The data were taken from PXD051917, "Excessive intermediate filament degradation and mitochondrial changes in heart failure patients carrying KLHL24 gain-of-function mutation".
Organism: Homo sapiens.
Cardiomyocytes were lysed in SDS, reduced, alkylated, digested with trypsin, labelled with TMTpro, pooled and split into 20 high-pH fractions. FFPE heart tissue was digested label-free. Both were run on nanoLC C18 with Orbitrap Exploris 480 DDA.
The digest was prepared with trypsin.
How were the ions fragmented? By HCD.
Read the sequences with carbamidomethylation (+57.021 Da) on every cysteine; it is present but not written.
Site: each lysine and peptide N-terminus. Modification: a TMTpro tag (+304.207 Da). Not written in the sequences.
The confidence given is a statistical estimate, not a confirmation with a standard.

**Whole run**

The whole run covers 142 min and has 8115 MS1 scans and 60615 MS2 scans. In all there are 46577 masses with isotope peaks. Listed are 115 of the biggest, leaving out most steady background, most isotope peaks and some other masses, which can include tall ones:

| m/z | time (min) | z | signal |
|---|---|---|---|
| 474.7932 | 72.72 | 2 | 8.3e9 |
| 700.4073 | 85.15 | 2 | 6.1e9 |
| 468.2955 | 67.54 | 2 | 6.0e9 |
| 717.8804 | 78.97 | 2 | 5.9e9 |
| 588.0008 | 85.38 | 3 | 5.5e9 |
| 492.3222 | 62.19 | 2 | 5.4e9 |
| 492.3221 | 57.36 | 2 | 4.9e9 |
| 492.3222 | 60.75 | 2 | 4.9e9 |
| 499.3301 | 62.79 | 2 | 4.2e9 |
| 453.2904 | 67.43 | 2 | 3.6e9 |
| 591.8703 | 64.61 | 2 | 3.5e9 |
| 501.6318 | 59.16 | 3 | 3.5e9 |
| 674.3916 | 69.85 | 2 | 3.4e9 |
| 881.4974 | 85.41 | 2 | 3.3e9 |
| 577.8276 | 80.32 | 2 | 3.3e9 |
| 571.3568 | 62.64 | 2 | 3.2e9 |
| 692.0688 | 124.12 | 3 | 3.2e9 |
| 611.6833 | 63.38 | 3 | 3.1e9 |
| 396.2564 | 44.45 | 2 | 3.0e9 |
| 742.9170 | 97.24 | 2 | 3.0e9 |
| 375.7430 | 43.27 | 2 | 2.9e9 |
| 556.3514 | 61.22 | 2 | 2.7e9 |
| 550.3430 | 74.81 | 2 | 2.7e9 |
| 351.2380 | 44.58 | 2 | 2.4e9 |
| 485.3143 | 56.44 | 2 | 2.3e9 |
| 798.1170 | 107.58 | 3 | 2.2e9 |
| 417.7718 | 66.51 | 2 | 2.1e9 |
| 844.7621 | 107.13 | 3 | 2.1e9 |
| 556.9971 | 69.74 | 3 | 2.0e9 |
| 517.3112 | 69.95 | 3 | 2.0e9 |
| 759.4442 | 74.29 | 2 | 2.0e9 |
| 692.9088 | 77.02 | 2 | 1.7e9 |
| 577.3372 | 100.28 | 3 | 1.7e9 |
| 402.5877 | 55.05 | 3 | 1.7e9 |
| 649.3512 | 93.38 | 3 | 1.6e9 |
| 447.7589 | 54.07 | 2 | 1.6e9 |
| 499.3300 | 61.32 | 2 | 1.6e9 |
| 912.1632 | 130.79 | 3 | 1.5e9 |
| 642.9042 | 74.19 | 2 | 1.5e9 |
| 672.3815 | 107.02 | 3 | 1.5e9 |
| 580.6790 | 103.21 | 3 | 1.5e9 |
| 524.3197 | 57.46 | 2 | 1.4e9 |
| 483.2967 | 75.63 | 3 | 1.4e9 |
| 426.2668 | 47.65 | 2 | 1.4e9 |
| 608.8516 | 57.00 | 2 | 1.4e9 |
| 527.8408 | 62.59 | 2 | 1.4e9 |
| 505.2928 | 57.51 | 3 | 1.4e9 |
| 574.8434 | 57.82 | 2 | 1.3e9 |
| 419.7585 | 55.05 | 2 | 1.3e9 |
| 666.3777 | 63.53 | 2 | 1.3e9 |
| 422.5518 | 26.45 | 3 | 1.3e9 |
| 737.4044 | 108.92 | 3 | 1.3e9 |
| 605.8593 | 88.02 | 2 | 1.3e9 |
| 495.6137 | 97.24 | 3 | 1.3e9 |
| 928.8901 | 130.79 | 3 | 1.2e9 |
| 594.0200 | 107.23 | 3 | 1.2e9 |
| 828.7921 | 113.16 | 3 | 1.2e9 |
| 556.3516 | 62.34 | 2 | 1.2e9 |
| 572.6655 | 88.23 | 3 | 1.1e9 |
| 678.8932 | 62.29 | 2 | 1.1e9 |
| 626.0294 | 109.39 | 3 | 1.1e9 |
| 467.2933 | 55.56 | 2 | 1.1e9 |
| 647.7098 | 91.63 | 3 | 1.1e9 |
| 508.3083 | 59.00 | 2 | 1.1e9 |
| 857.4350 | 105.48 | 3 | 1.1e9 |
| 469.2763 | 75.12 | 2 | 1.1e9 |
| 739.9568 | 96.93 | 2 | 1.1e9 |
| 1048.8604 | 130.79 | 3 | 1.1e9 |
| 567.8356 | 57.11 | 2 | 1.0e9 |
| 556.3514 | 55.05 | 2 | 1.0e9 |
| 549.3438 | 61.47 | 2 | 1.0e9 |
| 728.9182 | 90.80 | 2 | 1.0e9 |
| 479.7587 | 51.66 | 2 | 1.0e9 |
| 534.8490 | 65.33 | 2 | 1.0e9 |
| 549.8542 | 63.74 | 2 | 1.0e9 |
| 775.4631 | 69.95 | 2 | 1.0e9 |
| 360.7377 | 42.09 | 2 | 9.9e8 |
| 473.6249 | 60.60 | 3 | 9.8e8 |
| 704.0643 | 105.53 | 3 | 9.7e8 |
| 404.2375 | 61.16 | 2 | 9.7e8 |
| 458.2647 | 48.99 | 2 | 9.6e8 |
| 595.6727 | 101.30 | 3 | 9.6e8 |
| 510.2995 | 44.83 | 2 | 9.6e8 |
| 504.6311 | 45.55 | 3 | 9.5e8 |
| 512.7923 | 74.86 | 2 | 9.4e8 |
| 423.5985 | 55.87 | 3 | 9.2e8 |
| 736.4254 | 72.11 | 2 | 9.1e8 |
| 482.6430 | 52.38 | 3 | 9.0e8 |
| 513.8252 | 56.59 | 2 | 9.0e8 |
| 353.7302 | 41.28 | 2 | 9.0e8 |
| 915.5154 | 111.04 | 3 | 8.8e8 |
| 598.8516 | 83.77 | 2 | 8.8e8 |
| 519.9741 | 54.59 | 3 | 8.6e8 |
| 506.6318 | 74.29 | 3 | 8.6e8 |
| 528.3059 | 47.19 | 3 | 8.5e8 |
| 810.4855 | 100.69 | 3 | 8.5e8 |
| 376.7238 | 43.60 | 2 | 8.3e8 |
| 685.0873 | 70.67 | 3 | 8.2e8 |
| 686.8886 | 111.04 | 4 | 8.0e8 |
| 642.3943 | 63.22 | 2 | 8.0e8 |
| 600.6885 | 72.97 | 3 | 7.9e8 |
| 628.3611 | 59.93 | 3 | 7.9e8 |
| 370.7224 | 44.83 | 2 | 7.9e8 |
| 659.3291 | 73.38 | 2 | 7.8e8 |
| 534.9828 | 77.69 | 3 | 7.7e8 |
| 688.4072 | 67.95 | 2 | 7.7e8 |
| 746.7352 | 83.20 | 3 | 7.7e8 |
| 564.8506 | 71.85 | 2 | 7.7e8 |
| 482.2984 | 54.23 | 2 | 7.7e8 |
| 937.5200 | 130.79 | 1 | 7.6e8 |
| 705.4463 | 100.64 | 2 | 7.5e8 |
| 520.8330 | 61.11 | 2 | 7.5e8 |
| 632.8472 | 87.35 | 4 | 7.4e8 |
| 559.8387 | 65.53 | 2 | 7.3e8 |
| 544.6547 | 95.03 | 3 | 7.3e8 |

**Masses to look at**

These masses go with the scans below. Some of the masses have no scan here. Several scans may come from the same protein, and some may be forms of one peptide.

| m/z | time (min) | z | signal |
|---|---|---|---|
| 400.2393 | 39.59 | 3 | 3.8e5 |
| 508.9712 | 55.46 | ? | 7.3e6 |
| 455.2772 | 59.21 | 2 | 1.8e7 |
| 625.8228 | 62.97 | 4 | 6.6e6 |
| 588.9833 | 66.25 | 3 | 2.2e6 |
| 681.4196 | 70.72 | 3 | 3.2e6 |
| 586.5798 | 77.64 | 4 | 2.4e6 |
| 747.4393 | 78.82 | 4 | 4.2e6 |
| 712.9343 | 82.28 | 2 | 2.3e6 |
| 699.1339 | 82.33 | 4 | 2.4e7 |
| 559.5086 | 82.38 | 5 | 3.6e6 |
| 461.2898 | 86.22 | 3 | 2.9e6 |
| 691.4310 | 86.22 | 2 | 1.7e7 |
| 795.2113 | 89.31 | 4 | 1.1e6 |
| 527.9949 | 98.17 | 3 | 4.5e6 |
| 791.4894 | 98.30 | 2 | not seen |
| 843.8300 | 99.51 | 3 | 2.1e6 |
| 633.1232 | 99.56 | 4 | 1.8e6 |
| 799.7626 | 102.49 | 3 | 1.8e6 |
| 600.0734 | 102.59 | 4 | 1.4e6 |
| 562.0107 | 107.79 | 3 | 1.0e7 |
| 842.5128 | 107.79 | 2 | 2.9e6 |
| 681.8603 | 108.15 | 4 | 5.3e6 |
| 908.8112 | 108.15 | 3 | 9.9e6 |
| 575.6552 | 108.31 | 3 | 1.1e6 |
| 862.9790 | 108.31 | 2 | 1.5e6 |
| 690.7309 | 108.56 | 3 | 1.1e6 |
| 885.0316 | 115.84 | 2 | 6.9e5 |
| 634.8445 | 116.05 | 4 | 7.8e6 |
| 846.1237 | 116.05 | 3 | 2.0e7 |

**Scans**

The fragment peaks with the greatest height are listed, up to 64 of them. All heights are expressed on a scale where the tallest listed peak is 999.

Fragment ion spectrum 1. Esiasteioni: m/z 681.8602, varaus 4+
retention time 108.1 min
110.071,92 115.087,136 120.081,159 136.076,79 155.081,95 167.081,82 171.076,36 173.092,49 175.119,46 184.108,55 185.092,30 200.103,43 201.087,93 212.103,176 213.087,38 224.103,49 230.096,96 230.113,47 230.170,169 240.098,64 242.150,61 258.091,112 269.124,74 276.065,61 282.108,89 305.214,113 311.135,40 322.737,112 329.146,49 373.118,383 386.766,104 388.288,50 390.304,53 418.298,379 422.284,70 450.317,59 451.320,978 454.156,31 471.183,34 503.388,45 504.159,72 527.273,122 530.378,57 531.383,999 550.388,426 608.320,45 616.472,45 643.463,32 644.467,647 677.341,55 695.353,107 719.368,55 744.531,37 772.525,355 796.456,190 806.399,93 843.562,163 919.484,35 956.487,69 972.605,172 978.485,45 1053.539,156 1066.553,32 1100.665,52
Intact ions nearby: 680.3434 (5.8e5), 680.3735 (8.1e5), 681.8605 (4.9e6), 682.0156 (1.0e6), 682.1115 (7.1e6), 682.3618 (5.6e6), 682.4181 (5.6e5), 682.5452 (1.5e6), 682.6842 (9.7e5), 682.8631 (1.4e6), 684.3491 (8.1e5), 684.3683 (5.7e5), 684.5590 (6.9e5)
Interpretation: LLIQAEQTSDGPNPCDMVK
Estimated probability: 0.99
Source protein: Voltage-dependent calcium channel subunit alpha-2/delta-1 (CACNA2D1, P54289)
Peak annotations: y1 at 451.32 | y2 at 550.39 | y4 at 796.46 | y5 at 956.49 | y6 at 1053.54 | y6^2 at 527.27 | b1 at 418.30 | b2 at 531.38 | b3 at 644.47 | b4 at 772.53 | b5 at 843.56 | b6 at 972.61 | b7 at 1100.67 | a1 at 390.30 | a2 at 503.39 | a3 at 616.47 | a4 at 744.53 | internal GP at 155.08 | internal AE-CO at 173.09 | internal PN-CO at 184.11 | internal QA at 200.10 | internal AE at 201.09 | internal PN at 212.10 | internal PC-CO at 230.10 | internal QT at 230.11 | internal IQ at 242.15 | internal PC at 258.09 | internal GPN at 269.12 | internal CD at 276.07 | internal QAE-H2O at 311.14 | internal QAE at 329.15 | internal PCD at 373.12 | internal PCDM at 504.16 | whole tag at 305.21

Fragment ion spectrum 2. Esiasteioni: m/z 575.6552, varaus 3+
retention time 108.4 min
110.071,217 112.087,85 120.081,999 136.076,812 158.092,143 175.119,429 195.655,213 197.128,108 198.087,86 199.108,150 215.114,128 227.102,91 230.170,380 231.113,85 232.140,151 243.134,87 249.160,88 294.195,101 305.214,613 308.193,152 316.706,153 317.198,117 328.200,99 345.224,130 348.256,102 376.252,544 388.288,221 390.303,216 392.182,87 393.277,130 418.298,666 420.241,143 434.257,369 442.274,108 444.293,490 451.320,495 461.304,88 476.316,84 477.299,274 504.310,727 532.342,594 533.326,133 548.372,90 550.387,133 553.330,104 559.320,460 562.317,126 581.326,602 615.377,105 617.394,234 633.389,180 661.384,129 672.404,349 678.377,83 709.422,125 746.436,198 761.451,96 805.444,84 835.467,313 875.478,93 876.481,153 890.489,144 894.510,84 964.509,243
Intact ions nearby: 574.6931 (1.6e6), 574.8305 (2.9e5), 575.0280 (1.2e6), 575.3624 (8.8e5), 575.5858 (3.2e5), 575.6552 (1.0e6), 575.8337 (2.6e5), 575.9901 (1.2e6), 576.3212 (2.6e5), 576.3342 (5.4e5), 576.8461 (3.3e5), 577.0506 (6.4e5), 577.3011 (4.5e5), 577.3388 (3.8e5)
Interpretation: INTQEYLDVLGR
Estimated probability: 0.99
Source protein: Voltage-dependent calcium channel subunit alpha-2/delta-1 (CACNA2D1, P54289) (or a close relative)
Peak annotations: y1 at 175.12 | y2 at 232.14 | y3 at 345.22 | y4 at 444.29 | y5 at 559.32 | y6 at 672.40 | y7 at 835.47 | y8 at 964.51 | b1 at 418.30 | b2 at 532.34 | b3 at 633.39 | b4 at 761.45 | b5 at 890.49 | y1-NH3 at 158.09 | y2-NH3 at 215.11 | y3-NH3 at 328.20 | b3-H2O at 615.38 | a1 at 390.30 | internal YLD at 392.18 | imm R-NH3 at 112.09 | imm Y at 136.08 | whole tag at 305.21

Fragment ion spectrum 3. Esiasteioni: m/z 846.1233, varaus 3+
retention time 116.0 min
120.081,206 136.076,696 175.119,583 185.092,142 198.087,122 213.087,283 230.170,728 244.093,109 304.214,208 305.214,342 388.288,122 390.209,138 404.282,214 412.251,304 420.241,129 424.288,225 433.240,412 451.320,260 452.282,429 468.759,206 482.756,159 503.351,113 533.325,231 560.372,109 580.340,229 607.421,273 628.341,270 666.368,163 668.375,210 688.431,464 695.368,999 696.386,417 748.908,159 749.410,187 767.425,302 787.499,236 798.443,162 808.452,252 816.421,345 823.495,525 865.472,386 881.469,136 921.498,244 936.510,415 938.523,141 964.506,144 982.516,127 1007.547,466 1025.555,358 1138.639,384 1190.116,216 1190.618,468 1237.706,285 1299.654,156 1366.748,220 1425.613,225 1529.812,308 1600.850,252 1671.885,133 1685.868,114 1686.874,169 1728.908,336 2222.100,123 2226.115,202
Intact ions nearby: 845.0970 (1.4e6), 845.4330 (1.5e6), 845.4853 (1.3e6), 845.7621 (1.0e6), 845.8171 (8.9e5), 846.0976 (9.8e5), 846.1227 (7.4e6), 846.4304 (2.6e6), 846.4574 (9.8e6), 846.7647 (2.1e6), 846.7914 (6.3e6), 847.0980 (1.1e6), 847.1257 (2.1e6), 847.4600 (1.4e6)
Interpretation: FQDLGAAYEVLSDSEKR
Estimated probability: 0.99
Source protein: DnaJ homolog subfamily B member 11 (DNAJB11, Q9UBS4)
Peak annotations: y1 at 175.12 | y2 at 607.42 | y2^2 at 304.21 | y4 at 823.50 | y4^2 at 412.25 | y5 at 938.52 | y6 at 1025.56 | y7 at 1138.64 | y8 at 1237.71 | y9 at 1366.75 | y10 at 1529.81 | y11 at 1600.85 | y12 at 1671.89 | y13 at 1728.91 | y14^2 at 921.50 | b1 at 452.28 | b2 at 580.34 | b3 at 695.37 | b4 at 808.45 | b5 at 865.47 | b6 at 936.51 | b7 at 1007.55 | b9 at 1299.65 | a1 at 424.29 | internal QD at 244.09 | imm F at 120.08 | imm Y at 136.08 | whole tag at 305.21
Likely co-fragmented peptide: DLYANNVLSGGTTMYPGIADR, charge 3, m/z 844.76; its peaks: b2 at 533.33 | y6 at 628.34 | b3 at 696.39 | b4 at 767.43 | b5 at 881.47

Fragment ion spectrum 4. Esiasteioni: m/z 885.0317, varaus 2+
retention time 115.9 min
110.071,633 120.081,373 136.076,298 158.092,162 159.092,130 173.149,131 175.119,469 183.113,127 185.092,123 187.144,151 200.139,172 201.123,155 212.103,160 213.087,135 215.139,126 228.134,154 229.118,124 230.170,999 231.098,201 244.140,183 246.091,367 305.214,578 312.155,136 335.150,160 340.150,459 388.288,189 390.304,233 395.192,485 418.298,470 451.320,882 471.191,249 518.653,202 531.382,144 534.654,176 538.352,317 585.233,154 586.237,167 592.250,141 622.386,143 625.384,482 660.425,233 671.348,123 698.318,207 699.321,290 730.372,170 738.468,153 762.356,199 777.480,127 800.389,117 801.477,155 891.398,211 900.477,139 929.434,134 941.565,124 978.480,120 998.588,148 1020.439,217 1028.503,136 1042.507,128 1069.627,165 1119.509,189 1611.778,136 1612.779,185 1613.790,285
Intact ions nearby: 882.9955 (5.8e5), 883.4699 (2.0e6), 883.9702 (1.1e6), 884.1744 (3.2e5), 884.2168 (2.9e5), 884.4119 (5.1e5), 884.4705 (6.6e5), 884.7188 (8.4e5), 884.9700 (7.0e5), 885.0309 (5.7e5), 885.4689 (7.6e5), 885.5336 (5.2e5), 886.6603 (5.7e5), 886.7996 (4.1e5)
Interpretation: ILELESSLEK
Estimated probability: 0.90
Source protein: Golgin subfamily A member 4 (GOLGA4, Q13439)
Peak annotations: y1 at 451.32 | b1 at 418.30 | b2 at 531.38 | b3 at 660.43 | a1 at 390.30 | whole tag at 305.21
Likely co-fragmented peptide: KKM[+15.9949]DADLSQLQTEVEEAVQECR, charge 4, m/z 884.72; its peaks: y1 at 175.12 | y2 at 335.15 | y4 at 592.25 | y6 at 762.36 | y7 at 891.40 | y8 at 1020.44 | y9 at 1119.51

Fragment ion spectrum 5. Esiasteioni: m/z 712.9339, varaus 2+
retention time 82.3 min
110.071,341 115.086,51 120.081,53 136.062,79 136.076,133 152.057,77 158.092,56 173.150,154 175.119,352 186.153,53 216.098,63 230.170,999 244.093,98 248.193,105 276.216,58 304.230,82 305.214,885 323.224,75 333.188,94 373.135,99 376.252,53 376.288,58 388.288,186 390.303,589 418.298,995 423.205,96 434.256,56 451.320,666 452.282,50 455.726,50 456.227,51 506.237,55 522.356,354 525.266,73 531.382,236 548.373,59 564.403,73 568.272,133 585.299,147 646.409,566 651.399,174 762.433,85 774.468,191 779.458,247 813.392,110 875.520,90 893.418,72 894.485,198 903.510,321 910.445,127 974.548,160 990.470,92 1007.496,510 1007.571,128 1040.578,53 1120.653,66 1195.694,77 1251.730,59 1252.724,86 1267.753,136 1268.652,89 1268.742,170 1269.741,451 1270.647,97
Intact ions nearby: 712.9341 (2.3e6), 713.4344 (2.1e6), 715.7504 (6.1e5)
Interpretation: LLDQEAK
Estimated probability: 0.90
Could also be: LIDQEAK (0.05)
Mass alone cannot separate the I and L versions.
Source protein: Golgin subfamily A member 4 (GOLGA4, Q13439) (or a close relative)
Peak annotations, assuming the first: y1 at 451.32 | y2 at 522.36 | y3 at 651.40 | y4 at 779.46 | y5 at 894.49 | y6 at 1007.57 | b1 at 418.30 | b2 at 531.38 | b3 at 646.41 | b4 at 774.47 | b5 at 903.51 | b6 at 974.55 | y4-NH3 at 762.43 | a1 at 390.30 | a5 at 875.52 | internal DQ-CO at 216.10 | internal DQ at 244.09 | internal DQE at 373.14 | whole tag at 305.21

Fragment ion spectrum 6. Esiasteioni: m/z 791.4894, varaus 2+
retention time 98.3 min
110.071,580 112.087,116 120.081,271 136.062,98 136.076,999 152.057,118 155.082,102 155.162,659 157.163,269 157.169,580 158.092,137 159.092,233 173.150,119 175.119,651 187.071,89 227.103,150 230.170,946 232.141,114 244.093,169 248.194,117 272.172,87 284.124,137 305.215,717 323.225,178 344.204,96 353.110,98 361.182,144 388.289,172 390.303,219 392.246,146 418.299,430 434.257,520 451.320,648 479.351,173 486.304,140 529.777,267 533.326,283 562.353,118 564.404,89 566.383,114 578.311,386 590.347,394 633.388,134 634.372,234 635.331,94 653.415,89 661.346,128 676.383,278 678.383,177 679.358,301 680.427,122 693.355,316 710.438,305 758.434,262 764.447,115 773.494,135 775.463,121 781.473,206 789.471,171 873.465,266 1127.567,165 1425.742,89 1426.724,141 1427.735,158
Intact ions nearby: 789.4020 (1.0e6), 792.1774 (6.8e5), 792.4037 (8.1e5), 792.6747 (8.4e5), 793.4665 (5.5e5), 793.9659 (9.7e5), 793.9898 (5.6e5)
Interpretation: EIEILTQK
Estimated probability: 0.90
Source protein: Golgin subfamily A member 4 (GOLGA4, Q13439)
Peak annotations: y1 at 451.32 | y3 at 680.43 | b1 at 434.26 | b3 at 676.38 | b4 at 789.47 | y2-NH3 at 562.35 | whole tag at 305.22

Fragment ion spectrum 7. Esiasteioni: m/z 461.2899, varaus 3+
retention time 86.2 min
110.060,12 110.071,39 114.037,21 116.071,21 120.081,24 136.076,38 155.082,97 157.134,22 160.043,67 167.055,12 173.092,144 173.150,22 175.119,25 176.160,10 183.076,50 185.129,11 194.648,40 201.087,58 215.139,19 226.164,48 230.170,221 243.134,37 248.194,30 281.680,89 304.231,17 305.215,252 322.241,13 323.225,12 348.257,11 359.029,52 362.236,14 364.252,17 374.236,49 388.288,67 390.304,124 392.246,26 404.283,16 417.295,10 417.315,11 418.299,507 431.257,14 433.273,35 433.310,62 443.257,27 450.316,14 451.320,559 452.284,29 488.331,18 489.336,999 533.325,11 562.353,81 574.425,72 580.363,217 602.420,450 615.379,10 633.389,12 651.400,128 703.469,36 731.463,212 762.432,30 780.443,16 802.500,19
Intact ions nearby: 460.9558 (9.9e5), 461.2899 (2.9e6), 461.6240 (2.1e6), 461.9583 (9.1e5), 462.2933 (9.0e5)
Interpretation: LALEAEK
Estimated probability: 0.90
Source protein: Voltage-dependent calcium channel subunit alpha-2/delta-1 (CACNA2D1, P54289)
Peak annotations: y1 at 451.32 | y1^2 at 226.16 | y2 at 580.36 | y3 at 651.40 | y4 at 780.44 | b1 at 418.30 | b2 at 489.34 | b3 at 602.42 | b4 at 731.46 | b5 at 802.50 | y1-H2O at 433.31 | y2-H2O at 562.35 | y2-H2O^2 at 281.68 | y3-H2O at 633.39 | y4-H2O at 762.43 | a1 at 390.30 | a3 at 574.43 | a4 at 703.47 | internal AL-CO at 157.13 | internal EA-CO at 173.09 | internal EA-H2O at 183.08 | internal AL at 185.13 | internal EA at 201.09 | internal LE-CO at 215.14 | internal LE at 243.13 | whole tag at 305.22

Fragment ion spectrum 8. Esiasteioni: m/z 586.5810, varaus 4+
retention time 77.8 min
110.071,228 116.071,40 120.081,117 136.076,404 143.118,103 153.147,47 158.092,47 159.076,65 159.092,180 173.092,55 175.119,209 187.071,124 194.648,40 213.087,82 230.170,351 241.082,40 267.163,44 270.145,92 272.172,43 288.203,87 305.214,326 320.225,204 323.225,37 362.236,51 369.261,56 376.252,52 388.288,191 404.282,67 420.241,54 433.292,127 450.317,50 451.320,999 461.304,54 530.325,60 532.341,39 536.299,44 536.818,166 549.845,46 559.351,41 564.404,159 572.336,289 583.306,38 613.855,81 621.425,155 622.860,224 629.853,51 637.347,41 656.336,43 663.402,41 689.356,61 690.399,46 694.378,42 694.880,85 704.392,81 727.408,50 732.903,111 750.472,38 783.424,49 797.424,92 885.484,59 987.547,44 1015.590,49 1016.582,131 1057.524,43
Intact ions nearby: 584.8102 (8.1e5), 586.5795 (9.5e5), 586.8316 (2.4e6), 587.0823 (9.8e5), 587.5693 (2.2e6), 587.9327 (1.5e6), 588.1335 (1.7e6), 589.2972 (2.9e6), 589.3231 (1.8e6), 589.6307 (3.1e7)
Interpretation: KQYDTYGEEGLK
Estimated probability: 0.99
Source protein: DnaJ homolog subfamily B member 11 (DNAJB11, Q9UBS4)
Peak annotations: y1 at 451.32 | y2 at 564.40 | y3 at 621.43 | y4 at 750.47 | b1^2 at 369.26 | b2^2 at 433.29 | b4^2 at 572.34 | b5^2 at 622.86 | b6^2 at 704.39 | b7^2 at 732.90 | b8^2 at 797.42 | b5-H2O^2 at 613.86 | imm Y at 136.08 | whole tag at 305.21

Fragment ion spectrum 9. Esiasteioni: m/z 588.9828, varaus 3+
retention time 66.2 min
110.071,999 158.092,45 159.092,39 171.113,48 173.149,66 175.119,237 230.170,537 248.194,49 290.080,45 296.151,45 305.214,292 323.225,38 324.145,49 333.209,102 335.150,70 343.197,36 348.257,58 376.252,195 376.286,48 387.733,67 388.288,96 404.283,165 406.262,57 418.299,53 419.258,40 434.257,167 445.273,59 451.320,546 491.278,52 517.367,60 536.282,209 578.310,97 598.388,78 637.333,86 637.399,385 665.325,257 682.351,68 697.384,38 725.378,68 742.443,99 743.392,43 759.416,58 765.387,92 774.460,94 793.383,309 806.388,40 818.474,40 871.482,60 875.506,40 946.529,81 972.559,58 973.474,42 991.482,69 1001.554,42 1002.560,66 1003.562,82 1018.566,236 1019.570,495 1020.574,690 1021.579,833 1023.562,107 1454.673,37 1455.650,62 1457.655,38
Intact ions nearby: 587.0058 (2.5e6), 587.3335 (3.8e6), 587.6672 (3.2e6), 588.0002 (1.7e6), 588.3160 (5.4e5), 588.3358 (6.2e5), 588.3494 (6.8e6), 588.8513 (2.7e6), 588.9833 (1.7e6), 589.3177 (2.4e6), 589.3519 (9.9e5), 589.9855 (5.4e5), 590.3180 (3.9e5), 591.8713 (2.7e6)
Interpretation: ACEQPTHWK
Estimated probability: 0.99
Source protein: GDP-fucose protein O-fucosyltransferase 2 (POFUT2, Q9Y2G5)
Peak annotations: y1 at 451.32 | y2 at 637.40 | y3 at 774.46 | y3^2 at 387.73 | y4 at 875.51 | y5 at 972.56 | b1 at 376.25 | b2 at 536.28 | b3 at 665.33 | b4 at 793.38 | b6 at 991.48 | b6-H2O at 973.47 | a1 at 348.26 | a3 at 637.33 | a4 at 765.39 | imm H at 110.07 | imm W at 159.09 | whole tag at 305.21

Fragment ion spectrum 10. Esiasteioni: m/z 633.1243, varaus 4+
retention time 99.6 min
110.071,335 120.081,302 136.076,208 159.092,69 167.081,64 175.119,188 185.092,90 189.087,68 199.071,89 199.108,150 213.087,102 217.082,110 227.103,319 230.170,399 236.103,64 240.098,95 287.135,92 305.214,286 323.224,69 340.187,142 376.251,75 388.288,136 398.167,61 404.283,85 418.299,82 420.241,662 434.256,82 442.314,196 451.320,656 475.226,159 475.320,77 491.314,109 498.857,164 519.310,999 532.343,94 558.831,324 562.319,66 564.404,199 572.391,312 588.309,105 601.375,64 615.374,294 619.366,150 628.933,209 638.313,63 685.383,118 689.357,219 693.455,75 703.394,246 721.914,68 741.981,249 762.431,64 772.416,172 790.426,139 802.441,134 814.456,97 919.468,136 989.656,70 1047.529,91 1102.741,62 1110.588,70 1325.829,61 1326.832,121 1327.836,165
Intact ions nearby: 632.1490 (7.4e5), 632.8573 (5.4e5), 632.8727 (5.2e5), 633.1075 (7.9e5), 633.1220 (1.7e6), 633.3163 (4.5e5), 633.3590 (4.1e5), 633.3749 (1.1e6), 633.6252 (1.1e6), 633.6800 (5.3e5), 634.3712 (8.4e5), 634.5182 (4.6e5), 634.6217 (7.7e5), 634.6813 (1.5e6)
Interpretation: DVPSSEQPELFLKK
Estimated probability: 0.99
Source protein: Serine/threonine-protein phosphatase 2A 56 kDa regulatory subunit epsilon isoform (PPP2R5E, Q16537)
Peak annotations: y1 at 451.32 | y2^2 at 442.31 | y3^2 at 498.86 | y4^2 at 572.39 | y5^2 at 628.93 | y6^2 at 693.46 | y7^2 at 741.98 | b1 at 420.24 | b2 at 519.31 | b4 at 703.39 | b5 at 790.43 | b6 at 919.47 | b7 at 1047.53 | b4-H2O at 685.38 | b5-H2O at 772.42 | a2 at 491.31 | a5 at 762.43 | internal PS-H2O at 167.08 | internal PS at 185.09 | internal SE-CO at 189.09 | internal SE-H2O at 199.07 | internal PE-CO at 199.11 | internal SE at 217.08 | internal PE at 227.10 | internal PEL at 340.19 | imm F at 120.08 | whole tag at 305.21

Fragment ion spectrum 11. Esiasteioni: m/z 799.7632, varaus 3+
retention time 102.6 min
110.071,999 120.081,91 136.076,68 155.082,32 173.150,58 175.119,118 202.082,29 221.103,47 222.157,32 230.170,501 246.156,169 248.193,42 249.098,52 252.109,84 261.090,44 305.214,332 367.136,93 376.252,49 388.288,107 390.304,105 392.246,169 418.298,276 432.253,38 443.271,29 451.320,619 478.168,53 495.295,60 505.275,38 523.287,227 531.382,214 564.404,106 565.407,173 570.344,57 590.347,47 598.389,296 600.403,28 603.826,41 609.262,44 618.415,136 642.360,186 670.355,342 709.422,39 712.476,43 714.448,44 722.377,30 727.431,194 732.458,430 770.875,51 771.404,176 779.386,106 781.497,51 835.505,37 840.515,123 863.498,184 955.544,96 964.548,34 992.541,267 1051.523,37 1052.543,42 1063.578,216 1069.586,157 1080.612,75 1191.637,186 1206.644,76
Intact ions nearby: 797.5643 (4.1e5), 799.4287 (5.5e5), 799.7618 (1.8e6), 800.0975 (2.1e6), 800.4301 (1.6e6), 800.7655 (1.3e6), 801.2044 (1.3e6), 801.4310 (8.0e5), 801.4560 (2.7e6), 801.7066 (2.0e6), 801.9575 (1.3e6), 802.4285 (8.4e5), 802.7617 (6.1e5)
Interpretation: LLSNMEAQHNDLEFK
Estimated probability: 0.99
Source protein: Golgin subfamily A member 4 (GOLGA4, Q13439)
Peak annotations: y1 at 451.32 | y2 at 598.39 | y3 at 727.43 | y4 at 840.52 | y5 at 955.54 | y6 at 1069.59 | y7 at 1206.64 | y7^2 at 603.83 | b1 at 418.30 | b2 at 531.38 | b3 at 618.42 | b4 at 732.46 | b5 at 863.50 | b6 at 992.54 | b7 at 1063.58 | b8 at 1191.64 | b11^2 at 779.39 | y3-H2O at 709.42 | b3-H2O at 600.40 | b4-H2O at 714.45 | b11-NH3^2 at 770.88 | a1 at 390.30 | a5 at 835.51 | a6 at 964.55 | internal SN at 202.08 | internal HN at 252.11 | internal ME at 261.09 | internal HND at 367.14 | imm H at 110.07 | imm F at 120.08 | whole tag at 305.21

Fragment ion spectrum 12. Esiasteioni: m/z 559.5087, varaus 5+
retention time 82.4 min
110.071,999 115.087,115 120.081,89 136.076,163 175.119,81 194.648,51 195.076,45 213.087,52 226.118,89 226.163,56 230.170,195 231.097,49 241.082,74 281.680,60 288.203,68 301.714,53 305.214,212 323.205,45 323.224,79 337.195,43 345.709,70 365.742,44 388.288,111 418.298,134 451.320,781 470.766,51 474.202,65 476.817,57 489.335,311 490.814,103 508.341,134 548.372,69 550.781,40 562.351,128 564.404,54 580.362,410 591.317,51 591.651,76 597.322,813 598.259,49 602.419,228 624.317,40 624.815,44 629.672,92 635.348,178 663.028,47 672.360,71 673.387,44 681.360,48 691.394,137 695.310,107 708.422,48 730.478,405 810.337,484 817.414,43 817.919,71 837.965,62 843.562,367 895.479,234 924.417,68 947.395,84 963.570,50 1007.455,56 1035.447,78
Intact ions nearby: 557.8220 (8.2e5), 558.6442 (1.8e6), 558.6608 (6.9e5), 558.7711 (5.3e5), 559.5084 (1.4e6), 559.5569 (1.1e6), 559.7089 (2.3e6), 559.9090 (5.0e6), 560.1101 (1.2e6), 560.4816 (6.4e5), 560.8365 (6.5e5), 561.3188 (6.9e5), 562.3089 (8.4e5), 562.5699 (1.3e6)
Interpretation: LALQLHPDRNPDDPQAQEK
Estimated probability: 0.99
Source protein: DnaJ homolog subfamily B member 11 (DNAJB11, Q9UBS4)
Peak annotations: y1 at 451.32 | y1^2 at 226.16 | y2 at 580.36 | y3 at 708.42 | b1 at 418.30 | b2 at 489.34 | b3 at 602.42 | b4 at 730.48 | b5 at 843.56 | b6^2 at 490.81 | b12^2 at 837.97 | b13^2 at 895.48 | b13^3 at 597.32 | b14^3 at 629.67 | b15^3 at 672.36 | y2-H2O at 562.35 | y2-H2O^2 at 281.68 | y3-NH3 at 691.39 | y3-H2O^2 at 345.71 | internal PD at 213.09 | internal PQ at 226.12 | internal PDRNPD at 695.31 | imm H at 110.07 | whole tag at 305.21

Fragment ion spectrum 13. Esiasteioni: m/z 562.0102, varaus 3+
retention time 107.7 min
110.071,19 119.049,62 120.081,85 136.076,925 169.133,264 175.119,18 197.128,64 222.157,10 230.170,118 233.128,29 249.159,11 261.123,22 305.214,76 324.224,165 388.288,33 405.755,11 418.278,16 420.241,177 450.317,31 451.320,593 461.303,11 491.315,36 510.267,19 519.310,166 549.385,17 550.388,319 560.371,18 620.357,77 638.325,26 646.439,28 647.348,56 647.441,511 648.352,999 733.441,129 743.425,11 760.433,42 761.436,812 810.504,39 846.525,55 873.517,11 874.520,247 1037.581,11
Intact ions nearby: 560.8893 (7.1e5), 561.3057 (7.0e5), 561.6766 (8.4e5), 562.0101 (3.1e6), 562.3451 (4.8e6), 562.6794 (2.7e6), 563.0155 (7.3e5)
Interpretation: DVELLYPVK
Estimated probability: 0.99
Source protein: Epoxide hydrolase 1 (EPHX1, P07099)
Peak annotations: y1 at 451.32 | y2 at 550.39 | y3 at 647.44 | y3^2 at 324.22 | y4 at 810.50 | y4^2 at 405.76 | b1 at 420.24 | b2 at 519.31 | b3 at 648.35 | b4 at 761.44 | b5 at 874.52 | b6 at 1037.58 | b4-H2O at 743.43 | a2 at 491.32 | a3 at 620.36 | a4 at 733.44 | a5 at 846.53 | internal PV-CO at 169.13 | internal PV at 197.13 | internal YP-CO at 233.13 | internal YP at 261.12 | imm Y at 136.08 | whole tag at 305.21

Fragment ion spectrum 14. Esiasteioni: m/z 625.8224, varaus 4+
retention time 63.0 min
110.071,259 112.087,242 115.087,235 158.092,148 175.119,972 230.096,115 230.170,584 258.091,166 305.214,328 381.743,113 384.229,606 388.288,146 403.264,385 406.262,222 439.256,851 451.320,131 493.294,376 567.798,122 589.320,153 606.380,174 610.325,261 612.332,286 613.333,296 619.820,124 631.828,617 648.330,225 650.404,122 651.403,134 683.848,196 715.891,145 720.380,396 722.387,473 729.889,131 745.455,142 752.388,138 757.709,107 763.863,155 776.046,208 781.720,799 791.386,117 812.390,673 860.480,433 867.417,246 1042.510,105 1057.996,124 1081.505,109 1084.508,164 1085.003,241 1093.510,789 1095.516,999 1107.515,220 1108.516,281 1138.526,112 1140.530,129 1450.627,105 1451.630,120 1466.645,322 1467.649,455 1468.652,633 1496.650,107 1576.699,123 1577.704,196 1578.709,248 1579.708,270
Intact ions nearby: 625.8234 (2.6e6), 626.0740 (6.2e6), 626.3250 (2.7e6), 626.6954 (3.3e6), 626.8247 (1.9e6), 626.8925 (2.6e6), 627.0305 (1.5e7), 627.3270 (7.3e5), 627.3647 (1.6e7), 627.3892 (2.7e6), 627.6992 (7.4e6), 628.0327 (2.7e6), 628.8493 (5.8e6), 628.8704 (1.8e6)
Interpretation: TSIRDPCAGPVCDCKR
Estimated probability: 0.99
Source protein: Voltage-dependent calcium channel subunit alpha-2/delta-1 (CACNA2D1, P54289)
Peak annotations: y1 at 175.12 | y3^2 at 384.23 | y5 at 1042.51 | y7^2 at 619.82 | y8^2 at 648.33 | y9^2 at 683.85 | y10^2 at 763.86 | y11^2 at 812.39 | b1 at 406.26 | b2 at 493.29 | b3 at 606.38 | b4^2 at 381.74 | b5^2 at 439.26 | b7^2 at 567.80 | b9^2 at 631.83 | b11^2 at 729.89 | b13^2 at 867.42 | y1-NH3 at 158.09 | b4-NH3 at 745.46 | b5-NH3 at 860.48 | imm R-NH3 at 112.09 | whole tag at 305.21

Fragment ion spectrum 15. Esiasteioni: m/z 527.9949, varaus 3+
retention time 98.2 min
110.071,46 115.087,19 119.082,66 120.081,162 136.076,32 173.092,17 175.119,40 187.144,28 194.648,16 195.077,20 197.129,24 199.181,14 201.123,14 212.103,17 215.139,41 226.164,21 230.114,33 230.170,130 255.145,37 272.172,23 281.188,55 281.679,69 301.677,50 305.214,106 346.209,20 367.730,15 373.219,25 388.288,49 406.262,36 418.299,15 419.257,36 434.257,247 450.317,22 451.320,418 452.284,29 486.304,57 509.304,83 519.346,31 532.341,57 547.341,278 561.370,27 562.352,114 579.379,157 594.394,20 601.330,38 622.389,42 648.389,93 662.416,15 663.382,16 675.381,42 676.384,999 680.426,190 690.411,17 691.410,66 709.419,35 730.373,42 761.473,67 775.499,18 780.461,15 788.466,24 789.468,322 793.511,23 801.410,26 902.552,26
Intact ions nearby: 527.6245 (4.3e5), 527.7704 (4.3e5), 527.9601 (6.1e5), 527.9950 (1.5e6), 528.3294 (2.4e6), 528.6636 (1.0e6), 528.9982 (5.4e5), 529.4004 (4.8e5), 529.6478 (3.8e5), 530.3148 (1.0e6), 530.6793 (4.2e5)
Same neutral mass as scan 6, in a different charge state and at about the same time. Shared peaks include that scan's b1, b3, b4, y1 and y3.
Interpretation: EIEILTQK
Estimated probability: 0.99
Source protein: Golgin subfamily A member 4 (GOLGA4, Q13439)
Peak annotations: y1 at 451.32 | y1^2 at 226.16 | y2 at 579.38 | y3 at 680.43 | y4 at 793.51 | b1 at 434.26 | b2 at 547.34 | b3 at 676.38 | b4 at 789.47 | b5 at 902.55 | y2-H2O at 561.37 | y2-NH3 at 562.35 | y2-NH3^2 at 281.68 | y3-H2O at 662.42 | y4-H2O at 775.50 | a1 at 406.26 | a2 at 519.35 | a3 at 648.39 | a4 at 761.47 | internal LT-CO at 187.14 | internal LT-H2O at 197.13 | internal TQ-H2O at 212.10 | internal LT at 215.14 | internal TQ at 230.11 | whole tag at 305.21
Likely co-fragmented peptide: FGLSAAEDITPR, charge 3, m/z 527.63; its peaks: y1 at 175.12 | y2 at 272.17 | y3 at 373.22 | y4 at 486.30 | b2 at 509.30 | y5 at 601.33 | b3 at 622.39 | b4 at 709.42 | y6 at 730.37 | b5 at 780.46 | y7 at 801.41

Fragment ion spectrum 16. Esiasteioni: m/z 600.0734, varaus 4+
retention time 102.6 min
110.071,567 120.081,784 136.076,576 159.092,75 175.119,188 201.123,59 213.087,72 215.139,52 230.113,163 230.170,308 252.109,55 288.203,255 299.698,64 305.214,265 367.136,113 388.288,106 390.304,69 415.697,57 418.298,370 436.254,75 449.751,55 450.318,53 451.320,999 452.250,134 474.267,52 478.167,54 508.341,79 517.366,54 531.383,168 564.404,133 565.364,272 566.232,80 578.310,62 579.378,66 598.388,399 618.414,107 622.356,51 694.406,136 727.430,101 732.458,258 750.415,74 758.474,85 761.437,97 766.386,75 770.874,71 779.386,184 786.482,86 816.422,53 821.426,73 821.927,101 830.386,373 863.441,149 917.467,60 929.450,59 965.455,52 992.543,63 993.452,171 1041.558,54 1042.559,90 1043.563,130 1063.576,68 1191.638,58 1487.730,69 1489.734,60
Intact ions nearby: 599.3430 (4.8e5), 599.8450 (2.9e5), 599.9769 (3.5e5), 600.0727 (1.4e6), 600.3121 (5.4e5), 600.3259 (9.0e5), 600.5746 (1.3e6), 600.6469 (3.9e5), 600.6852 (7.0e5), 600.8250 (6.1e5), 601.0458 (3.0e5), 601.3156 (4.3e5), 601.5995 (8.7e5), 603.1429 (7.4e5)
The same neutral mass as scan 11, at another charge and at about the same time. The peaks in common include that scan's b4, b6, b7, b8, b11^2, y1, y2 and y3.
Interpretation: LLSNMEAQHNDLEFK
Estimated probability: 0.99
Source protein: Golgin subfamily A member 4 (GOLGA4, Q13439)
Peak annotations: y1 at 451.32 | y2 at 598.39 | y2^2 at 299.70 | y3 at 727.43 | b1 at 418.30 | b2 at 531.38 | b3 at 618.41 | b4 at 732.46 | b6 at 992.54 | b7 at 1063.58 | b8 at 1191.64 | b11^2 at 779.39 | b11-NH3^2 at 770.87 | a1 at 390.30 | internal LS at 201.12 | internal HN at 252.11 | internal HND at 367.14 | imm H at 110.07 | imm F at 120.08 | whole tag at 305.21

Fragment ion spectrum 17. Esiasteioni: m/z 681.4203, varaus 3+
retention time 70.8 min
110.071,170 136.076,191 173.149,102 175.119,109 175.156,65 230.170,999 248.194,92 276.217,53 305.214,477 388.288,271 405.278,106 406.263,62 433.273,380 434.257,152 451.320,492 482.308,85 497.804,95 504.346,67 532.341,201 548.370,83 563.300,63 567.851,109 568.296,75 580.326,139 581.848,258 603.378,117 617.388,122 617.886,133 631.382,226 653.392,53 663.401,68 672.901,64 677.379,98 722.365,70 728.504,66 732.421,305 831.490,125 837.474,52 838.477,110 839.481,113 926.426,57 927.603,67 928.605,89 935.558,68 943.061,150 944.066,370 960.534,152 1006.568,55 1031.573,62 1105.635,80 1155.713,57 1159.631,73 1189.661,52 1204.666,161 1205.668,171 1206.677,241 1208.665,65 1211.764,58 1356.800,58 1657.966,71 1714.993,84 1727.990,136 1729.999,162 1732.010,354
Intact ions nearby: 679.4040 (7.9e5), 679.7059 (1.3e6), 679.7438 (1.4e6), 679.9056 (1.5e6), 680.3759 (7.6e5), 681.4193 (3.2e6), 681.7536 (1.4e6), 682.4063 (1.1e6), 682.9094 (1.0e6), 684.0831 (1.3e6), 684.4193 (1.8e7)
Interpretation: QVAEVEAQKK
Estimated probability: 0.99
Source protein: Golgin subfamily A member 4 (GOLGA4, Q13439)
Peak annotations: y1 at 451.32 | y5 at 1211.76 | b1 at 433.27 | b2 at 532.34 | b3 at 603.38 | b4 at 732.42 | b5 at 831.49 | b6 at 960.53 | b7 at 1031.57 | b8 at 1159.63 | a1 at 405.28 | a2 at 504.35 | whole tag at 305.21

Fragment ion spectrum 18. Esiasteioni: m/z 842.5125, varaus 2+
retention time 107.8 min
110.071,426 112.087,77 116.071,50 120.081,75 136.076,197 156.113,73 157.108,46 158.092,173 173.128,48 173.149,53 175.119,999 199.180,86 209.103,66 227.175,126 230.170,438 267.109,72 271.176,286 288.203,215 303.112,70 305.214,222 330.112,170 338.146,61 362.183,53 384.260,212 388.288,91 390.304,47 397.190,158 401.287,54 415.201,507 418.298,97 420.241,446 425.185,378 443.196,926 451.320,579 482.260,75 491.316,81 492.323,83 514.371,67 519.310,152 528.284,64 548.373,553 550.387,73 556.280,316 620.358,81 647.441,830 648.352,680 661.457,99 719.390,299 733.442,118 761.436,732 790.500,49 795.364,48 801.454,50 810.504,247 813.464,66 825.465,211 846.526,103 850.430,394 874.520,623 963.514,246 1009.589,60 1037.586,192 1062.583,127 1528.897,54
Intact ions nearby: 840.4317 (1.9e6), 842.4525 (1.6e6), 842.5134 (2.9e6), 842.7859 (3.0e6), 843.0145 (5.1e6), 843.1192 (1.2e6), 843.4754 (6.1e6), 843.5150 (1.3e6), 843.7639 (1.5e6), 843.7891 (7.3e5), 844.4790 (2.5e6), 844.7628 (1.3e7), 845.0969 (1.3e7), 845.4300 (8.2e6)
The same neutral mass as scan 13, in a different charge state and at about the same time. Recurring here: scan 13's b3, b4, b5, b6, y1, y2, y3 and y4.
Interpretation: DVELLYPVK
Estimated probability: 0.99
Source protein: Epoxide hydrolase 1 (EPHX1, P07099)
Peak annotations: y1 at 451.32 | y2 at 550.39 | y3 at 647.44 | y4 at 810.50 | b1 at 420.24 | b2 at 519.31 | b3 at 648.35 | b4 at 761.44 | b5 at 874.52 | b6 at 1037.59 | a2 at 491.32 | a3 at 620.36 | a4 at 733.44 | a5 at 846.53 | a6 at 1009.59 | imm Y at 136.08 | whole tag at 305.21
Likely co-fragmented peptide: IEGDMIVCAAYAHELPK, charge 3, m/z 842.45; its peaks: y2 at 548.37 | y3 at 661.46 | b4 at 719.39 | y4 at 790.50 | b5 at 850.43 | b6 at 963.51 | b7 at 1062.58

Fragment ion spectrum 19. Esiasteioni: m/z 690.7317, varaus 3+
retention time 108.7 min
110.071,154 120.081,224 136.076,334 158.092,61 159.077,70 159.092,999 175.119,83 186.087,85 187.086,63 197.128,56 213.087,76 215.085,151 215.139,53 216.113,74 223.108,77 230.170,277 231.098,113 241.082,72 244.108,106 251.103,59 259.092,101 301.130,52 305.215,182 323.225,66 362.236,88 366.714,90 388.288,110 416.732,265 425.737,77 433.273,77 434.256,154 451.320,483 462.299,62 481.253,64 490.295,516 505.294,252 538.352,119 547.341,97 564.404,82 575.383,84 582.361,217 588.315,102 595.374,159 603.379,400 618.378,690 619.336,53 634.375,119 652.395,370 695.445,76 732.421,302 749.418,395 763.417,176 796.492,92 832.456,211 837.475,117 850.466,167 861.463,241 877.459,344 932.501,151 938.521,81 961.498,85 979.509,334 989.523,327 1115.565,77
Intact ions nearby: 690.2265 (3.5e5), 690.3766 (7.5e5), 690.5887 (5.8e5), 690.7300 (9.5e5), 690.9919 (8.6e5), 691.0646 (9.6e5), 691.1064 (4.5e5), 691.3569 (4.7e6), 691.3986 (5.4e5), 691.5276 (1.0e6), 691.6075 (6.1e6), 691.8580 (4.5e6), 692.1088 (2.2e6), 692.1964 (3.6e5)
Interpretation: ELSENINAVTLMK
Estimated probability: 0.99
Source protein: Golgin subfamily A member 4 (GOLGA4, Q13439)
Peak annotations: y1 at 451.32 | y2 at 582.36 | y3 at 695.45 | y4 at 796.49 | b1 at 434.26 | b2 at 547.34 | b3 at 634.38 | b4 at 763.42 | b5 at 877.46 | whole tag at 305.22
Likely co-fragmented peptide: GQIEEAGWSYVGGWTGQGGSK, charge 4, m/z 691.36; its peaks: b2 at 490.30 | y2 at 538.35 | y3 at 595.37 | b3 at 603.38 | y4 at 652.40 | b4 at 732.42 | y6 at 837.48 | b5 at 861.46 | b6 at 932.50 | y7 at 938.52 | b7 at 989.52

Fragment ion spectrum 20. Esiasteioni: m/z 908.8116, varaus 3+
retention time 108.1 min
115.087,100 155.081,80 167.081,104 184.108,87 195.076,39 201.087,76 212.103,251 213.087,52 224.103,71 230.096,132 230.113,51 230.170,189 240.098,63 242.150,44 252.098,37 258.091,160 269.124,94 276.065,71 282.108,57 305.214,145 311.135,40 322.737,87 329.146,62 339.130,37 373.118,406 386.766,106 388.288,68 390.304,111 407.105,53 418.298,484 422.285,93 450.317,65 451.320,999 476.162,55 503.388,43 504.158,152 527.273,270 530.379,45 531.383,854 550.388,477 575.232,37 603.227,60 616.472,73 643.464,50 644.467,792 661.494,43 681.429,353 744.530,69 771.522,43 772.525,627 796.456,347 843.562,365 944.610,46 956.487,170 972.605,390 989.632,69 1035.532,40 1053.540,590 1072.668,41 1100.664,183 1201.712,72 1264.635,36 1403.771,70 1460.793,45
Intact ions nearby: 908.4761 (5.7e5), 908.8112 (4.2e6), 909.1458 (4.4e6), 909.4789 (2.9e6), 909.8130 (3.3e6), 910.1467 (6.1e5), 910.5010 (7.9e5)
The same neutral mass as scan 1, in a different charge state and at about the same time. The peaks in common include that scan's b6, b7, y1, y2, y4, y5, y6 and y6^2.
Interpretation: LLIQAEQTSDGPNPCDMVK
Estimated probability: 0.99
Source protein: Voltage-dependent calcium channel subunit alpha-2/delta-1 (CACNA2D1, P54289)
Peak annotations: y1 at 451.32 | y2 at 550.39 | y3 at 681.43 | y4 at 796.46 | y5 at 956.49 | y6 at 1053.54 | y6^2 at 527.27 | y8 at 1264.64 | b1 at 418.30 | b2 at 531.38 | b3 at 644.47 | b4 at 772.53 | b5 at 843.56 | b6 at 972.61 | b7 at 1100.66 | b8 at 1201.71 | b10 at 1403.77 | b11 at 1460.79 | y6-H2O at 1035.53 | a1 at 390.30 | a2 at 503.39 | a3 at 616.47 | a4 at 744.53 | a6 at 944.61 | a7 at 1072.67 | internal GP at 155.08 | internal PN-CO at 184.11 | internal AE at 201.09 | internal PN at 212.10 | internal PC-CO at 230.10 | internal QT at 230.11 | internal IQ at 242.15 | internal PC at 258.09 | internal GPN at 269.12 | internal CD at 276.07 | internal QAE-H2O at 311.14 | internal QAE at 329.15 | internal PCD at 373.12 | internal CDM at 407.11 | internal PCDM at 504.16 | internal PCDMV at 603.23 | whole tag at 305.21

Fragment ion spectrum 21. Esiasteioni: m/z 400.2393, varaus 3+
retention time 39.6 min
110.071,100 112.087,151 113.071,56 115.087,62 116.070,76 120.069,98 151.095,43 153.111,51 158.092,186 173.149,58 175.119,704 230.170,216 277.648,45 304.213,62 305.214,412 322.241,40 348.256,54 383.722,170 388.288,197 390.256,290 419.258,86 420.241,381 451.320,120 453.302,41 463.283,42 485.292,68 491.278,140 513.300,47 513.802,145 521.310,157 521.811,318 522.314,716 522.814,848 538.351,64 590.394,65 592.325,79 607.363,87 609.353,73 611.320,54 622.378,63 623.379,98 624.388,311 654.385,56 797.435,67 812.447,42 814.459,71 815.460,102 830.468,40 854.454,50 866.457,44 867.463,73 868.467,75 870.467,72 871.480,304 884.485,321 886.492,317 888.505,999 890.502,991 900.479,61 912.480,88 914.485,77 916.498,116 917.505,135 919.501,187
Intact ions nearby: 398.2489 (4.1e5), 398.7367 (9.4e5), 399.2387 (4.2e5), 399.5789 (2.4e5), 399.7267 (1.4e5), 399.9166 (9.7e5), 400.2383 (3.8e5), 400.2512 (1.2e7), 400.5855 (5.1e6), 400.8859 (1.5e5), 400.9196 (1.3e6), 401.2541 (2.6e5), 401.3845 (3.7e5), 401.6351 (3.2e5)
Interpretation: unknown

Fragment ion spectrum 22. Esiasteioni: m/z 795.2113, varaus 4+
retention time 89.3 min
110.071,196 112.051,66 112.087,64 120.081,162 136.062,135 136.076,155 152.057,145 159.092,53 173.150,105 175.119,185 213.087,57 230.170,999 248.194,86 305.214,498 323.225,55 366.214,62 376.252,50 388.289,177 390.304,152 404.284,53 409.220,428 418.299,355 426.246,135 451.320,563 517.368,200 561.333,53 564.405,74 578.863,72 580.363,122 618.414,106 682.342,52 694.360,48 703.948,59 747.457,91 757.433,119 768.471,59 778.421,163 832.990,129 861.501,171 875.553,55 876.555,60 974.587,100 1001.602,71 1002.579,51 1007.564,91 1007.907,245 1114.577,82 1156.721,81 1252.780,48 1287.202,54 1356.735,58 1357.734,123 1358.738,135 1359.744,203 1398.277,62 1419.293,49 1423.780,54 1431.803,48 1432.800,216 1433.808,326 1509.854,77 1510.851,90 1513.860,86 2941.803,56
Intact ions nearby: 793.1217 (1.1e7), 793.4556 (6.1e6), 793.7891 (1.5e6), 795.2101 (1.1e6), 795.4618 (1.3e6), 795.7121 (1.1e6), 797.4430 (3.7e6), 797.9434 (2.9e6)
Interpretation: LVTENLKEEPMESGKEK
Estimated probability: 0.99
Source protein: Anoctamin-10 (ANO10, Q9NW15)
Peak annotations: y1 at 451.32 | y2 at 580.36 | y5 at 1156.72 | y5^2 at 578.86 | y8 at 1513.86 | y8^2 at 757.43 | b1 at 418.30 | b2 at 517.37 | b3 at 618.41 | b4 at 747.46 | b5 at 861.50 | b6 at 974.59 | b7^2 at 703.95 | b8^2 at 768.47 | b9^2 at 832.99 | a1 at 390.30 | whole tag at 305.21

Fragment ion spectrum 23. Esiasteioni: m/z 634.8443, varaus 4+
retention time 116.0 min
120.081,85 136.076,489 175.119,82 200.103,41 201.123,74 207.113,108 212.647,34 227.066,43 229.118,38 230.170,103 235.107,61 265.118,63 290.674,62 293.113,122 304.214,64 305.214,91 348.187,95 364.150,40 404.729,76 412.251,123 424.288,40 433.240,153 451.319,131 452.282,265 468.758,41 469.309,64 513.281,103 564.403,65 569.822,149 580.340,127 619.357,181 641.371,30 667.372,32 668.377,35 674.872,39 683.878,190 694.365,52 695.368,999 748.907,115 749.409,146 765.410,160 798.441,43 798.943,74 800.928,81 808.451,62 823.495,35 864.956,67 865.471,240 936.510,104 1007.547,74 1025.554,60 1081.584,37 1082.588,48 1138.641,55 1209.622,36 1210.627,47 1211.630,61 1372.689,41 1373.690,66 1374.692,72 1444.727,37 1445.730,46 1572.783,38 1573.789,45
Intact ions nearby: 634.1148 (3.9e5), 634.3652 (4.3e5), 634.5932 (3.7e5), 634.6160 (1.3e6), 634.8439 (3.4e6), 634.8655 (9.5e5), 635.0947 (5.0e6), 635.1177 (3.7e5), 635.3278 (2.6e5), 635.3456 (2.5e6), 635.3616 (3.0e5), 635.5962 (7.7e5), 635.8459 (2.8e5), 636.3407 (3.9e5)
Same neutral mass as scan 3, in a different charge state and at about the same time. The peaks in common include scan 3's b6, b7, y1, y2^2, y4, y4^2, y6 and y7.
Interpretation: FQDLGAAYEVLSDSEKR
Estimated probability: 0.99
Source protein: DnaJ homolog subfamily B member 11 (DNAJB11, Q9UBS4)
Peak annotations: y1 at 175.12 | y2^2 at 304.21 | y4 at 823.50 | y4^2 at 412.25 | y6 at 1025.55 | y6^2 at 513.28 | y7 at 1138.64 | y7^2 at 569.82 | y8^2 at 619.36 | y9^2 at 683.88 | y10^2 at 765.41 | y11^2 at 800.93 | y13^2 at 864.96 | b1 at 452.28 | b2 at 580.34 | b3 at 695.37 | b4 at 808.45 | b5 at 865.47 | b6 at 936.51 | b7 at 1007.55 | y9-H2O^2 at 674.87 | a1 at 424.29 | a3 at 667.37 | internal GAA at 200.10 | internal LS at 201.12 | internal AY-CO at 207.11 | internal DL at 229.12 | internal AY at 235.11 | internal YE-CO at 265.12 | internal YE at 293.11 | internal AYE at 364.15 | imm F at 120.08 | imm Y at 136.08 | whole tag at 305.21

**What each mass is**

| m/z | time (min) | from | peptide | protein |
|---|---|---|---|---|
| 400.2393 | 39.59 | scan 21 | no label | - |
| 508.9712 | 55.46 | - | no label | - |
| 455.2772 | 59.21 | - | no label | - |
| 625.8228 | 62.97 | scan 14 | TSIRDPCAGPVCDCKR | CACNA2D1 |
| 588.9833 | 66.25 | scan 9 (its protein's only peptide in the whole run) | ACEQPTHWK | POFUT2 (rests on one peptide) |
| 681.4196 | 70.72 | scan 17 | QVAEVEAQKK | GOLGA4 |
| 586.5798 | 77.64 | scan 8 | KQYDTYGEEGLK | DNAJB11 |
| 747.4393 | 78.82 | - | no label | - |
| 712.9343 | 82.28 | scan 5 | LLDQEAK | GOLGA4 (or a close relative) |
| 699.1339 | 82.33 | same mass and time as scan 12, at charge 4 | LALQLHPDRNPDDPQAQEK | DNAJB11 |
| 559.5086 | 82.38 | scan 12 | LALQLHPDRNPDDPQAQEK | DNAJB11 |
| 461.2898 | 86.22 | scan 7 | LALEAEK | CACNA2D1 |
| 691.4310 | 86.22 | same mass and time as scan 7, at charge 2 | LALEAEK | CACNA2D1 |
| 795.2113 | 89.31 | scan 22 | LVTENLKEEPMESGKEK | ANO10 |
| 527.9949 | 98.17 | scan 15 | EIEILTQK | GOLGA4 |
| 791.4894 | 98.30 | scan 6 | EIEILTQK | GOLGA4 |
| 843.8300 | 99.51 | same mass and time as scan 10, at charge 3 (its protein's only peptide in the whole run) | DVPSSEQPELFLKK | PPP2R5E (rests on one peptide) |
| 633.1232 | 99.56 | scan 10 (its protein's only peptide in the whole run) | DVPSSEQPELFLKK | PPP2R5E (rests on one peptide) |
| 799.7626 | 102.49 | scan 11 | LLSNMEAQHNDLEFK | GOLGA4 |
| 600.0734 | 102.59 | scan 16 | LLSNMEAQHNDLEFK | GOLGA4 |
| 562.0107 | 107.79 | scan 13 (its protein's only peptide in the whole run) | DVELLYPVK | EPHX1 (rests on one peptide) |
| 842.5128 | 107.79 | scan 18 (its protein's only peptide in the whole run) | DVELLYPVK | EPHX1 (rests on one peptide) |
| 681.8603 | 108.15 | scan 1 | LLIQAEQTSDGPNPCDMVK | CACNA2D1 |
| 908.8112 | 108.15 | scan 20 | LLIQAEQTSDGPNPCDMVK | CACNA2D1 |
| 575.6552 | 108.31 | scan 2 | INTQEYLDVLGR | CACNA2D1 (or a close relative) |
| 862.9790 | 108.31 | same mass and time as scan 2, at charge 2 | INTQEYLDVLGR | CACNA2D1 (or a close relative) |
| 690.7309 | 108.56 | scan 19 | ELSENINAVTLMK | GOLGA4 |
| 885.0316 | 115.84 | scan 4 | ILELESSLEK | GOLGA4 |
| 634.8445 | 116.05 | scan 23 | FQDLGAAYEVLSDSEKR | DNAJB11 |
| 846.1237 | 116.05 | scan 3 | FQDLGAAYEVLSDSEKR | DNAJB11 |

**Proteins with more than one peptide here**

- Scans 1, 2, 7, 14 and 20: 4 peptides of Voltage-dependent calcium channel subunit alpha-2/delta-1 (CACNA2D1, P54289). These scans cover residues 100-106, 421-432, 828-843 and 1030-1048 of its 1103 residues. 1 of the peptides could also come from a close relative.
- Scans 3, 8, 12 and 23: 3 peptides of DnaJ homolog subfamily B member 11 (DNAJB11, Q9UBS4). These scans cover residues 48-95 of its 358 residues.
- Scans 4, 5, 6, 11, 15, 16, 17 and 19: 6 peptides of Golgin subfamily A member 4 (GOLGA4, Q13439). These scans cover residues 569-578, 841-850, 923-930, 974-980, 1347-1359 and 1917-1931 of its 2230 residues. 1 of the peptides could also come from a close relative.